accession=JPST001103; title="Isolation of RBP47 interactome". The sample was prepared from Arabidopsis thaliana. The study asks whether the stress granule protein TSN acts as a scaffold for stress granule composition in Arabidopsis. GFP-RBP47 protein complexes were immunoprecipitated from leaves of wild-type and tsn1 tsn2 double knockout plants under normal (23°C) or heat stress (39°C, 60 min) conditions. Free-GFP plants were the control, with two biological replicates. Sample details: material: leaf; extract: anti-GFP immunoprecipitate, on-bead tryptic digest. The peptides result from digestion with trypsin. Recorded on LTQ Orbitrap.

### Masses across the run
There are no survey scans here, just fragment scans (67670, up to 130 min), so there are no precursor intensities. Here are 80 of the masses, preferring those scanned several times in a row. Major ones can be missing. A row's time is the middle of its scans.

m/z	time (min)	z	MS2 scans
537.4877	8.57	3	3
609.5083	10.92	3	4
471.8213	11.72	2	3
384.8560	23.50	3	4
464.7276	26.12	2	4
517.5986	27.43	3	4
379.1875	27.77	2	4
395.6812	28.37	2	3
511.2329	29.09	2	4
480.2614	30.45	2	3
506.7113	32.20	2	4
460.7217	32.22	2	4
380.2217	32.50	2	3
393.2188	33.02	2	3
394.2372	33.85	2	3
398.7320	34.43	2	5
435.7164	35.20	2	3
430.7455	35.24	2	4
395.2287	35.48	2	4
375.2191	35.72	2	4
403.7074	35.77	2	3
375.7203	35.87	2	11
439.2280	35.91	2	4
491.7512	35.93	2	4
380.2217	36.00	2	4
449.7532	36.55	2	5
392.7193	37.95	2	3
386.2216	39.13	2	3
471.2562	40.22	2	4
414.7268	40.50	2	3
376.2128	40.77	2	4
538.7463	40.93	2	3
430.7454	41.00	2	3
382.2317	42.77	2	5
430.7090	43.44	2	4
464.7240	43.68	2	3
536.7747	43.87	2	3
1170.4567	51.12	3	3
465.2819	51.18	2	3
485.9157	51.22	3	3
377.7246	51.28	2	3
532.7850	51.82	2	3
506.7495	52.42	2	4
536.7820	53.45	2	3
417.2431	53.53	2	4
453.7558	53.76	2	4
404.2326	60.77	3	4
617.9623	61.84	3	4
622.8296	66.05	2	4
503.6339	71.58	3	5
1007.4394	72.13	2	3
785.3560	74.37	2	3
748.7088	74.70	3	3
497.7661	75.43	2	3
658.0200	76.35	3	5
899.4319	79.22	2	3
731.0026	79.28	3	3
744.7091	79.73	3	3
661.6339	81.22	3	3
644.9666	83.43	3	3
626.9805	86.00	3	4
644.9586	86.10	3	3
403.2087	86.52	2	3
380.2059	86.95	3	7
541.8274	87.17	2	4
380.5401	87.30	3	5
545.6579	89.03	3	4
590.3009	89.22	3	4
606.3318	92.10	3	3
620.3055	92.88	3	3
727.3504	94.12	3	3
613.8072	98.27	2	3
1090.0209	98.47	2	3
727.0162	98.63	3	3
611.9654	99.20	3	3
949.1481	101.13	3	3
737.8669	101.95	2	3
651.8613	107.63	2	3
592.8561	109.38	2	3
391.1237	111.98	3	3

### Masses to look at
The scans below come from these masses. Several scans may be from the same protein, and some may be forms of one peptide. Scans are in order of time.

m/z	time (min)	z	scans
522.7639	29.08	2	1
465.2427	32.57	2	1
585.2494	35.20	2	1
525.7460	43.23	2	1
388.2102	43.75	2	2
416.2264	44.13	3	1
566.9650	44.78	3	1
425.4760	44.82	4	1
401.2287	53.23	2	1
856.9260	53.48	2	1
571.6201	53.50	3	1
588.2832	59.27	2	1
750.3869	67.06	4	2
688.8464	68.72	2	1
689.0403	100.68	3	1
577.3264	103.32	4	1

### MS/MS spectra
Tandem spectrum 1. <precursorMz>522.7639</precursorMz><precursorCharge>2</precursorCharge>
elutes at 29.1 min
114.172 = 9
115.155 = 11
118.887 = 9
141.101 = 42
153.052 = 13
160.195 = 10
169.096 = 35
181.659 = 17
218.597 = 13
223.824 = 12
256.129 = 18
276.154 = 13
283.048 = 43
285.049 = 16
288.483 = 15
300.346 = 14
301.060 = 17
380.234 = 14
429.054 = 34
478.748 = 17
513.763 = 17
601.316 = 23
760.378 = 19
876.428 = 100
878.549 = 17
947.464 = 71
Putative IDs: {"PASSTPEVEK": 0.75, "PASSTPVEEK": 0.05}
The fragments do not clearly separate these candidates.
Assignments, assuming the first:
| m/z | ion |
|---|---|
| 876.428 | y8 |
| 947.464 | y9 |
| 141.101 | a2 |
| 169.096 | b2 |
| 601.316 | y5 |
| 256.129 | b3 |
| 276.154 | y2 |

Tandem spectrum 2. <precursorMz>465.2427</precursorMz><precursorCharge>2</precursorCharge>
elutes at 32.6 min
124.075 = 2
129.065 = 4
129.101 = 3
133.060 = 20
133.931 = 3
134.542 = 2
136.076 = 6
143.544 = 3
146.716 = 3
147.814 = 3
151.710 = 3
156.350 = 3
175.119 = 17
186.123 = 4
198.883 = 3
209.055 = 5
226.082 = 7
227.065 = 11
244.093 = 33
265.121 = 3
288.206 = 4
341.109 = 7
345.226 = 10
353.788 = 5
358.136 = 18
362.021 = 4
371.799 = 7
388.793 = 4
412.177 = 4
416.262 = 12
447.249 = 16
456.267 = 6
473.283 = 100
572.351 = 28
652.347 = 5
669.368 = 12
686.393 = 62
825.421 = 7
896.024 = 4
Putative IDs: {"ENNNLGLR": 0.98}
Assignments:
| m/z | ion |
|---|---|
| 686.393 | y6 |
| 244.093 | b2 |
| 572.351 | y5 |
| 358.136 | b3 |
| 175.119 | y1 |
| 669.368 | y6-NH3 |
| 227.065 | b2-NH3 |
| 345.226 | y3 |
| 341.109 | b3-NH3 |
| 226.082 | b2-H2O |
| 288.206 | y2 |

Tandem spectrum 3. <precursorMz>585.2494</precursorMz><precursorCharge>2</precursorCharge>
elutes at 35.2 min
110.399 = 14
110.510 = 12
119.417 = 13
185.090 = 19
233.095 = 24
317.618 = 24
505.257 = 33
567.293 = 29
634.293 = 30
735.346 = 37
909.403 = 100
Putative IDs: {"EMSSTEAQMR": 0.90}
Assignments:
| m/z | ion |
|---|---|
| 909.403 | y8 |
| 735.346 | y6 |
| 505.257 | y4 |
| 634.293 | y5 |
| 233.095 | a2 |

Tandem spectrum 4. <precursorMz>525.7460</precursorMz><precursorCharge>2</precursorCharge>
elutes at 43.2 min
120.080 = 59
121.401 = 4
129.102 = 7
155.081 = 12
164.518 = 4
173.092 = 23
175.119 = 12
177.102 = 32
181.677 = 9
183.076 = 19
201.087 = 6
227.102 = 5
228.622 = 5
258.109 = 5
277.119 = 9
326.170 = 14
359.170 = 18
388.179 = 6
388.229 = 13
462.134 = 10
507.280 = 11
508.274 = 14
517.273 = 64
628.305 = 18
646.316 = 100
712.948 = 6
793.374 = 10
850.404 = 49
Putative IDs: {"EAGFEENVR": 0.99}
Assignments:
| m/z | ion |
|---|---|
| 646.316 | y5 |
| 517.273 | y4 |
| 120.080 | F immonium |
| 850.404 | y7 |
| 173.092 | a2 |
| 183.076 | b2-H2O |
| 628.305 | y5-H2O |
| 388.229 | y3 |
| 175.119 | y1 |
| 277.119 | internal FE |
| 201.087 | b2 |
| 258.109 | b3 |

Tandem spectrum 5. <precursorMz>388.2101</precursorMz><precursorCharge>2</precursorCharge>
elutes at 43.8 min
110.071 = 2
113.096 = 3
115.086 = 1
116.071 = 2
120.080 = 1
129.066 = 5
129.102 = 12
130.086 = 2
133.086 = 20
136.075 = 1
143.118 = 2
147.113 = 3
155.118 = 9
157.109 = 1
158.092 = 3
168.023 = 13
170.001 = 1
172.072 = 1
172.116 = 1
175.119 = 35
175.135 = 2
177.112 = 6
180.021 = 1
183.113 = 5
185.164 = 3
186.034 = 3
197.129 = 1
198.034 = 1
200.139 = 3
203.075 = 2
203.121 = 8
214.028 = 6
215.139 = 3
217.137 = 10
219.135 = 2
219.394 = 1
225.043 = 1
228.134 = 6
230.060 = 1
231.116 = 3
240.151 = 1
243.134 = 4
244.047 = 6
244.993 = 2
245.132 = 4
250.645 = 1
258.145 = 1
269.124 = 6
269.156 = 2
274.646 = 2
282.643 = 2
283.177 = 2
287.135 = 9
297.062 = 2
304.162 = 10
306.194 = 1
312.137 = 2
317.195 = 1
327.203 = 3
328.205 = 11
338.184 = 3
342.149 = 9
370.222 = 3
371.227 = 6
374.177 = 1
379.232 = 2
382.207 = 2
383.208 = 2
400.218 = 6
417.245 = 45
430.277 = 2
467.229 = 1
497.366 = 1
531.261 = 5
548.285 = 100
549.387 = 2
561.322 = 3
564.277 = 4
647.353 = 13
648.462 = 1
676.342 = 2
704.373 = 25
Putative IDs: {"AGVMLER": 0.99}
Assignments:
| m/z | ion |
|---|---|
| 548.285 | y4 |
| 417.245 | y3 |
| 175.119 | y1 |
| 704.373 | y6 |
| 647.353 | y5 |
| 304.162 | y2 |
| 217.137 | internal ML-CO |
| 287.135 | y2-NH3 |
| 203.121 | internal VM-CO |
| 400.218 | y3-NH3 |
| 228.134 | b3 |
| 129.066 | b2 |
| 531.261 | y4-NH3 |
| 243.134 | internal LE |
| 245.132 | internal ML |
| 158.092 | y1-NH3 |
| 231.116 | internal VM |
| 200.139 | a3 |
| 215.139 | internal LE-CO |
| 274.646 | y4 2+ |
| 374.177 | internal MLE |
| 157.109 | y1-H2O |

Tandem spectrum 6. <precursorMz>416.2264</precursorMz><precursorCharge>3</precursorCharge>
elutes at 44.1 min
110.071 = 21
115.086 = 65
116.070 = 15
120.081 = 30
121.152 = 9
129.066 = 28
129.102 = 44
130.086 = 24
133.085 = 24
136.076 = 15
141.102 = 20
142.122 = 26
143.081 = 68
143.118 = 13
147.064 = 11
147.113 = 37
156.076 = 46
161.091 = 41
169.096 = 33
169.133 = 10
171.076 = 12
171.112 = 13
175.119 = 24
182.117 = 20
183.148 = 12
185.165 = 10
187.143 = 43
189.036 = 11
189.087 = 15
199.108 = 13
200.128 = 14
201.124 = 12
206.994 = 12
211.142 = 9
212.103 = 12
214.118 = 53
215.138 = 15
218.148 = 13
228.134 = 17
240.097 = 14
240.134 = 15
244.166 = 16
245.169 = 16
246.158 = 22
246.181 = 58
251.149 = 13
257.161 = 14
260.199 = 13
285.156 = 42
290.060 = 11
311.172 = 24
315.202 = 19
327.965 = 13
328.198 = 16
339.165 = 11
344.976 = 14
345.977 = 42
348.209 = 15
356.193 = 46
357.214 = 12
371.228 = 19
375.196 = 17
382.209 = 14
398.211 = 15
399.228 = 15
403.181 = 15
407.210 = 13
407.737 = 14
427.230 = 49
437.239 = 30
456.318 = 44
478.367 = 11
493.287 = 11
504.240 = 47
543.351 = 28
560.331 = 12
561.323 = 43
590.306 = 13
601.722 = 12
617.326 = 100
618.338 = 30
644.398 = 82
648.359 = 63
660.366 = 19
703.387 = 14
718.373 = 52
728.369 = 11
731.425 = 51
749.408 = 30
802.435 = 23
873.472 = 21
Putative IDs: {"AAAAAAATSSVEVK": 0.99}
Assignments:
| m/z | ion |
|---|---|
| 143.081 | b2 |
| 115.086 | a2 |
| 648.359 | y6 |
| 246.181 | y2 |
| 214.118 | b3 |
| 427.230 | b6 |
| 356.193 | b5 |
| 129.102 | y1-H2O |
| 561.323 | y5 |
| 285.156 | b4 |
| 147.113 | y1 |
| 437.239 | y9-H2O 2+ |
| 749.408 | y7 |
| 130.086 | y1-NH3 |
| 802.435 | y8-H2O |
| 873.472 | y9-H2O |
| 328.198 | a5 |
| 403.181 | internal SSVE |
| 257.161 | a4 |
| 357.214 | y3-H2O |

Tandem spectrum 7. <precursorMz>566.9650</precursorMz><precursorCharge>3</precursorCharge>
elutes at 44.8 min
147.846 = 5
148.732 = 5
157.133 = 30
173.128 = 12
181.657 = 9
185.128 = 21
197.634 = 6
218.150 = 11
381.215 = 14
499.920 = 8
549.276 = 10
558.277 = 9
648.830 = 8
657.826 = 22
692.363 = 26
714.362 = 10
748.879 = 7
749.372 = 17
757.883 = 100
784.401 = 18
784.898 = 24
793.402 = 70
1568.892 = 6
Putative IDs: {"IASIENNHKPVDYAK": 0.99}
Assignments:
| m/z | ion |
|---|---|
| 757.883 | y13 2+ |
| 793.402 | y14 2+ |
| 157.133 | a2 |
| 692.363 | y6 |
| 784.898 | y14-NH3 2+ |
| 657.826 | y11 2+ |
| 185.128 | b2 |
| 784.401 | y14-H2O 2+ |
| 749.372 | y13-NH3 2+ |
| 381.215 | y3 |
| 218.150 | y2 |
| 714.362 | y12 2+ |
| 648.830 | y11-H2O 2+ |
| 748.879 | y13-H2O 2+ |

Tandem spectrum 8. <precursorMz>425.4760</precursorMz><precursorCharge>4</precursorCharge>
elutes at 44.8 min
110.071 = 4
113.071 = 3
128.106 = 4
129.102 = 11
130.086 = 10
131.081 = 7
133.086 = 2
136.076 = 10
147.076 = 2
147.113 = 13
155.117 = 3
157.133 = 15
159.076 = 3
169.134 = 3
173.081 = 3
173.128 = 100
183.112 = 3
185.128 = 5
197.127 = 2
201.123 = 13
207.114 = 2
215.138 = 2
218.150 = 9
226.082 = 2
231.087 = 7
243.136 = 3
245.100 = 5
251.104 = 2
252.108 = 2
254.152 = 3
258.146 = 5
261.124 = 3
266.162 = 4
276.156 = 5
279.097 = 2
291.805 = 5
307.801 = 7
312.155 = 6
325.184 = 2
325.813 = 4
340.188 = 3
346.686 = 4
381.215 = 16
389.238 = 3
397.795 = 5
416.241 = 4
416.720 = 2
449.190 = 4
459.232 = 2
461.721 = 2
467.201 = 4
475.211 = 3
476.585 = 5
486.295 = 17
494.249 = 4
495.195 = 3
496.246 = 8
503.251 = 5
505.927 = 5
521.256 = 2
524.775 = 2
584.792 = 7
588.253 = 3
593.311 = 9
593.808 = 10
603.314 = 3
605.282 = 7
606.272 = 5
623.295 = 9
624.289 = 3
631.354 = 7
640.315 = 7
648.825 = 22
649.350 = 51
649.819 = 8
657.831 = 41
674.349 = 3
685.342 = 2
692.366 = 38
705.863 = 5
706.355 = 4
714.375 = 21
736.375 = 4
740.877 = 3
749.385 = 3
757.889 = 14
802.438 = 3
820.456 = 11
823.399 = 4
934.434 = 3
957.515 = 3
The same neutral mass as scan 7, at another charge and at about the same time. Recurring here: that scan's b2, y2, y3, y6, y11 2+, y12 2+ and y13 2+.
Putative IDs: {"IASIENNHKPVDYAK": 0.99}
Assignments:
| m/z | ion |
|---|---|
| 657.831 | y11 2+ |
| 692.366 | y6 |
| 648.825 | y11-H2O 2+ |
| 714.375 | y12 2+ |
| 381.215 | y3 |
| 157.133 | a2 |
| 757.889 | y13 2+ |
| 201.123 | y2-NH3 |
| 147.113 | y1 |
| 129.102 | y1-H2O |
| 820.456 | y7 |
| 130.086 | y1-NH3 |
| 593.808 | b11-NH3 2+ |
| 136.076 | Y immonium |
| 593.311 | y10 2+ |
| 218.150 | y2 |
| 496.246 | y4 |
| 131.081 | internal AS-CO |
| 584.792 | y10-NH3 2+ |
| 312.155 | internal PVD |
| 185.128 | b2 |
| 476.585 | y12 3+ |
| 705.863 | y12-NH3 2+ |
| 110.071 | H immonium |
| 346.686 | y6 2+ |
| 494.249 | internal NNHK |
| 266.162 | internal HK |
| 957.515 | y8 |
| 159.076 | internal AS |
| 749.385 | y13-NH3 2+ |
| 169.134 | internal PV-CO |
| 802.438 | y7-H2O |
| 243.136 | internal IE |
| 495.195 | internal ENNH |
| 254.152 | b3-H2O |
| 674.349 | y6-H2O |
| 252.108 | internal NH |
| 197.127 | internal PV |
| 251.104 | internal DY-CO |
| 215.138 | internal IE-CO |
| 279.097 | internal DY |

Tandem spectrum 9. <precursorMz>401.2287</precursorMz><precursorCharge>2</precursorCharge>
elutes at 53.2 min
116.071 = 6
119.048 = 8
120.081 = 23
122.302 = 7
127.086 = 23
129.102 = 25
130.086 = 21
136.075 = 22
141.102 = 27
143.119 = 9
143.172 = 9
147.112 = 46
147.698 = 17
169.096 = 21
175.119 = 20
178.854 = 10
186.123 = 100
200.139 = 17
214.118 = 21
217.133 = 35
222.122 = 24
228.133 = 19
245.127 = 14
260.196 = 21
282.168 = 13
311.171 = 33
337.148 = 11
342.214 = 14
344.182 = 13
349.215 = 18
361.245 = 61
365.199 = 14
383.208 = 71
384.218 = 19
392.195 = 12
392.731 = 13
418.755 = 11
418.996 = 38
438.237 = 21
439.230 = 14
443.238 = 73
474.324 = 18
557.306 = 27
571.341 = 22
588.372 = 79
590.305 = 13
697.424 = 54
Putative IDs: unidentified

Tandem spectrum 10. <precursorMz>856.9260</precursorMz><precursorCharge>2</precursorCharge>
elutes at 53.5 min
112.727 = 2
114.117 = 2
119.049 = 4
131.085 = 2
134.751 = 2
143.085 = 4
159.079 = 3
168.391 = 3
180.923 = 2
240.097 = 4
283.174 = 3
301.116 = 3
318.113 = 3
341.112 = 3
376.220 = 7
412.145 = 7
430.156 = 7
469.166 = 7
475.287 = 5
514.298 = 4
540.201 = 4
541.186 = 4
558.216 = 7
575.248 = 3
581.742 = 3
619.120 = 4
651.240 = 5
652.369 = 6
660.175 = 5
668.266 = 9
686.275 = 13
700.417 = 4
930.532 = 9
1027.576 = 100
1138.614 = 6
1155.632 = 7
Putative IDs: {"GGDAEQQPPASSLVGATK": 0.90}
Assignments:
| m/z | ion |
|---|---|
| 1027.576 | y11 |
| 686.275 | b7 |
| 930.532 | y10 |
| 668.266 | b7-H2O |
| 412.145 | b5-H2O |
| 558.216 | b6 |
| 430.156 | b5 |
| 1155.632 | y12 |
| 376.220 | y4 |
| 1138.614 | y12-NH3 |
| 475.287 | y5 |
| 541.186 | b6-NH3 |
| 540.201 | b6-H2O |
| 514.298 | y11 2+ |
| 301.116 | b4 |

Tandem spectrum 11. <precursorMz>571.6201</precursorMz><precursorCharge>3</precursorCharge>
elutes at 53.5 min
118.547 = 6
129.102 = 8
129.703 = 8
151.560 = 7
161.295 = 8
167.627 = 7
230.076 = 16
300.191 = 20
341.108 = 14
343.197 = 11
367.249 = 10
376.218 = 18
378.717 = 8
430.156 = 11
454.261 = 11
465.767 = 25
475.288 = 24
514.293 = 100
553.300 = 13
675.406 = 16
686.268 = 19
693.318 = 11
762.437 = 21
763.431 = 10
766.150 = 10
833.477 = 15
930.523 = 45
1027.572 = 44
The same neutral mass as scan 10, in a different charge state and at about the same time. The peaks in common include that scan's b5, b7, y4, y5, y10, y11 and y11 2+.
Putative IDs: {"GGDAEQQPPASSLVGATK": 0.99}
Assignments:
| m/z | ion |
|---|---|
| 514.293 | y11 2+ |
| 930.523 | y10 |
| 1027.572 | y11 |
| 465.767 | y10 2+ |
| 475.288 | y5 |
| 762.437 | y8 |
| 300.191 | internal SLV |
| 686.268 | b7 |
| 376.218 | y4 |
| 230.076 | b3 |
| 675.406 | y7 |
| 833.477 | y9 |
| 553.300 | internal PPASSL |
| 430.156 | b5 |
| 129.102 | y1-H2O |

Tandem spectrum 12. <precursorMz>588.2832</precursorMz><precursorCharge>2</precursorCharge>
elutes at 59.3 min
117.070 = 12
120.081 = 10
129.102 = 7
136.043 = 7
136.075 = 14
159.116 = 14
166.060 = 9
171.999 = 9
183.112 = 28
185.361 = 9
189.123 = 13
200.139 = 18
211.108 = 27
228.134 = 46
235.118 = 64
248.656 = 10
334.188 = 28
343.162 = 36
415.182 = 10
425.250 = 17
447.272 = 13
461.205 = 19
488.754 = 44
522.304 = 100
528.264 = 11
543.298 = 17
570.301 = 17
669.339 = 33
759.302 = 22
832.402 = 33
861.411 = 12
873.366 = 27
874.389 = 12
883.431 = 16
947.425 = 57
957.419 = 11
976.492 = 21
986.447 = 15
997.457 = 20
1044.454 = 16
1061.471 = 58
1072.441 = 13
Putative IDs: {"INDISFYM(ox)R with an M+1 precursor": 0.55}
Assignments:
| m/z | ion |
|---|---|
| 1061.471 | y8 |
| 947.425 | y7 |
| 228.134 | b2 |
| 343.162 | b3 |
| 832.402 | y6 |
| 211.108 | b2-NH3 |
| 200.139 | a2 |
| 883.431 | y7-CH4SO |
| 1044.454 | y8-NH3 |
| 136.075 | Y immonium |
| 120.081 | F immonium |

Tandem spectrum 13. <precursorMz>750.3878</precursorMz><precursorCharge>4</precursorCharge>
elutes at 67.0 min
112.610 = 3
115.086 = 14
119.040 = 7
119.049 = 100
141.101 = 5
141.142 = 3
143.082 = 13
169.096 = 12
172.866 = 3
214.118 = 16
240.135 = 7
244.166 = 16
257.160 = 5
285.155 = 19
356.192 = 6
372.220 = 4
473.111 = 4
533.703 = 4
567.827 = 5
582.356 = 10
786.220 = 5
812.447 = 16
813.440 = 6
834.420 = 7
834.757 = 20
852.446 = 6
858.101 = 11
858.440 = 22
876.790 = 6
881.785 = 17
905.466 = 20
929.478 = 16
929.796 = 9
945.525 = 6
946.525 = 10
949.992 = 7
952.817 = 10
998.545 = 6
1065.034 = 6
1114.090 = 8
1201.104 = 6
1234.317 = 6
Relative to scan 6, the neutral mass is about 1751.86 Da heavier. The peaks in common include scan 6's b2, b3, b4 and b5.
Putative IDs: {"AAAAAAATSSVEVKEEKQEESVTEPLQPK": 0.90}
Assignments:
| m/z | ion |
|---|---|
| 858.440 | y23 3+ M+1 |
| 905.466 | y25 3+ |
| 834.757 | y22 3+ M+1 |
| 285.155 | b4 |
| 881.785 | y24 3+ |
| 812.447 | y7 |
| 244.166 | y2 |
| 214.118 | b3 |
| 115.086 | a2 |
| 143.082 | b2 |
| 858.101 | y23 3+ |
| 582.356 | y5 |
| 952.817 | y27 3+ |
| 834.420 | y22 3+ |
| 949.992 | y16 2+ |
| 998.545 | y9 |
| 356.192 | b5 |
| 257.160 | a4 |
| 372.220 | y3 |

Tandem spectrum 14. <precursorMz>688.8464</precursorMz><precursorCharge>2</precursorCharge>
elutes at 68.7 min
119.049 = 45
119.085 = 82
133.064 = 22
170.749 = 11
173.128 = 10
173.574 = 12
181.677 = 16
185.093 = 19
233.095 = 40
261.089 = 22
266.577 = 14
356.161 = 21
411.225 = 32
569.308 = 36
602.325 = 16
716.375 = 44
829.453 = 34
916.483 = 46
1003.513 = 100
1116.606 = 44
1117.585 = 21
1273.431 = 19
Putative IDs: {"EMISSLNNEIAR": 0.99}
Assignments:
| m/z | ion |
|---|---|
| 1003.513 | y9 |
| 916.483 | y8 |
| 716.375 | y6 |
| 1116.606 | y10 |
| 233.095 | a2 |
| 829.453 | y7 |
| 261.089 | b2 |
| 356.161 | b3-H2O |
| 602.325 | y5 |

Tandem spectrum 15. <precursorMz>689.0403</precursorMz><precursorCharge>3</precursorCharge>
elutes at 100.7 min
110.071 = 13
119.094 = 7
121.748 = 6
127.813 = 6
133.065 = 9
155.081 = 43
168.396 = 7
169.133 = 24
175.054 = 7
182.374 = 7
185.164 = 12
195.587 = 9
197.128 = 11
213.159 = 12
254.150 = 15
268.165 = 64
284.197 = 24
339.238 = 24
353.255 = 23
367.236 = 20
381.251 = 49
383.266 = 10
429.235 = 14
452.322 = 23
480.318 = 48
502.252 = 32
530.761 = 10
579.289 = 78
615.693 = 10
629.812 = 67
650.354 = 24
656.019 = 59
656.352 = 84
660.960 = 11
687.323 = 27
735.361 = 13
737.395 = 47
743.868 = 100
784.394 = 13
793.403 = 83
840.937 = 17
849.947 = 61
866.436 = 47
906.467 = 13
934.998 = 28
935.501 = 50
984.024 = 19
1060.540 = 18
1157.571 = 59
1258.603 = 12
Putative IDs: {"VPGLLVIDTPGHESFTNLR": 0.80, "VPGILVIDTPGHESFTNLR": 0.15}
Leucine and isoleucine cannot be told apart here.
Assignments, assuming the first:
| m/z | ion |
|---|---|
| 743.868 | y13 2+ |
| 656.352 | y18 3+ M+1 |
| 793.403 | y14 2+ |
| 579.289 | y10 2+ |
| 629.812 | y11 2+ |
| 268.165 | internal PGL |
| 849.947 | y15 2+ |
| 656.019 | y18 3+ |
| 1157.571 | y10 |
| 935.501 | y17 2+ M+1 |
| 381.251 | internal PGLL |
| 480.318 | b5 |
| 866.436 | y7 |
| 737.395 | y6 |
| 155.081 | internal PG |
| 502.252 | y8 2+ |
| 934.998 | y17 2+ |
| 687.323 | y12 2+ |
| 339.238 | a4 |
| 169.133 | a2 |
| 284.197 | internal GLL |
| 452.322 | a5 |
| 367.236 | b4 |
| 840.937 | y15-H2O 2+ |
| 254.150 | b3 |
| 429.235 | internal VIDT |
| 735.361 | y13-NH3 2+ |
| 110.071 | H immonium |
| 784.394 | y14-H2O 2+ |
| 185.164 | internal LV-CO |
| 213.159 | internal LV |
| 197.128 | b2 |
| 530.761 | y9 2+ |
| 383.266 | internal GLLV |

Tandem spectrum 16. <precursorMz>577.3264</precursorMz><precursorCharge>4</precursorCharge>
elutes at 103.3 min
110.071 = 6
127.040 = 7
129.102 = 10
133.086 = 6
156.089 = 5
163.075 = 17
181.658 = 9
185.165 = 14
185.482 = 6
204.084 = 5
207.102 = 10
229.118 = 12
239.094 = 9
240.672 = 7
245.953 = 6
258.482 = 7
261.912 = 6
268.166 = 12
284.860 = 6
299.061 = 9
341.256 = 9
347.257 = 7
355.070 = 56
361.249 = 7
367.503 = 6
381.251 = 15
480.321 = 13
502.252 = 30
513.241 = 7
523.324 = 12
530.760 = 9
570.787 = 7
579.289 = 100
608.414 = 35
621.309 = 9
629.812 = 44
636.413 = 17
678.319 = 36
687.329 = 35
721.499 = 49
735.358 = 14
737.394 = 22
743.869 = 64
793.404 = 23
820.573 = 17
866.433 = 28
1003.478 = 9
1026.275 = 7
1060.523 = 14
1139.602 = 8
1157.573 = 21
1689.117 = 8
Putative IDs: {"LKVPGLLVIDTPGHESFTNLR": 0.80, "LKVPGILVIDTPGHESFTNLR": 0.15}
Leucine and isoleucine cannot be told apart here.
Assignments, assuming the first:
| m/z | ion |
|---|---|
| 579.289 | y10 2+ |
| 743.869 | y13 2+ |
| 721.499 | b7 |
| 629.812 | y11 2+ |
| 678.319 | y12-H2O 2+ |
| 687.329 | y12 2+ |
| 608.414 | b6 |
| 502.252 | y8 2+ |
| 866.433 | y7 |
| 793.404 | y14 2+ |
| 737.394 | y6 |
| 1157.573 | y10 |
| 820.573 | b8 |
| 381.251 | internal PGLL |
| 1060.523 | y9 |
| 735.358 | y13-NH3 2+ |
| 480.321 | internal PGLLV |
| 229.118 | internal ID |
| 268.166 | internal PGL |
| 530.760 | y9 2+ |
| 341.256 | b3 |
| 361.249 | b7 2+ |
| 110.071 | H immonium |

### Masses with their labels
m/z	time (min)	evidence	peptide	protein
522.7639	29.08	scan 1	PASSTPEVEK (uncertain)	-
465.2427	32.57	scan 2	ENNNLGLR	SPK1
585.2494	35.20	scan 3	EMSSTEAQMR	Mitochondrial ATP synthase D chain-related protein (Q682E1)
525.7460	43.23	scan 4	EAGFEENVR	Mitochondrial ATP synthase D chain-related protein (Q682E1)
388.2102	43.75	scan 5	AGVMLER	Eukaryotic translation initiation factor 5B (A0A7G2E3E1)
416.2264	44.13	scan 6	AAAAAAATSSVEVK	Eukaryotic translation initiation factor 5B (A0A7G2E3E1)
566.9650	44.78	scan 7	IASIENNHKPVDYAK	Eukaryotic translation initiation factor 5B (A0A7G2E3E1)
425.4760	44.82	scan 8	IASIENNHKPVDYAK	Eukaryotic translation initiation factor 5B (A0A7G2E3E1)
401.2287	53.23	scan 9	no label	-
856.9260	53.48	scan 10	GGDAEQQPPASSLVGATK	Eukaryotic translation initiation factor 5B (A0A7G2E3E1)
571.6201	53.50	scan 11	GGDAEQQPPASSLVGATK	Eukaryotic translation initiation factor 5B (A0A7G2E3E1)
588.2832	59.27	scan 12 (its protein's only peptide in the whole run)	INDISFYM(ox)R with an M+1 precursor (uncertain)	Transmembrane protein (F4IVQ7), if the peptide is right (rests on one peptide)
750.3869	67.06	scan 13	AAAAAAATSSVEVKEEKQEESVTEPLQPK	Eukaryotic translation initiation factor 5B (A0A7G2E3E1)
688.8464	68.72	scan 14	EMISSLNNEIAR	Mitochondrial ATP synthase D chain-related protein (Q682E1)
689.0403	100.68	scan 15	VPGLLVIDTPGHESFTNLR (I or L uncertain)	Eukaryotic translation initiation factor 5B (A0A7G2E3E1)
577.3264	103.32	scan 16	LKVPGLLVIDTPGHESFTNLR (I or L uncertain)	Eukaryotic translation initiation factor 5B (A0A7G2E3E1)

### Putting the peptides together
- Scans 3, 4 and 14: 3 peptides of Mitochondrial ATP synthase D chain-related protein (At2g38580, Q682E1). These scans cover residues 102-110, 227-236 and 275-286 of its 482 residues.
- Scans 5, 6, 7, 8, 10, 11, 13, 15 and 16: 7 peptides of Eukaryotic translation initiation factor 5B (AT9943_LOCUS5686, A0A7G2E3E1). These scans cover residues 10-27, 368-396, 765-785, 1095-1101 and 1212-1226 of its 1311 residues.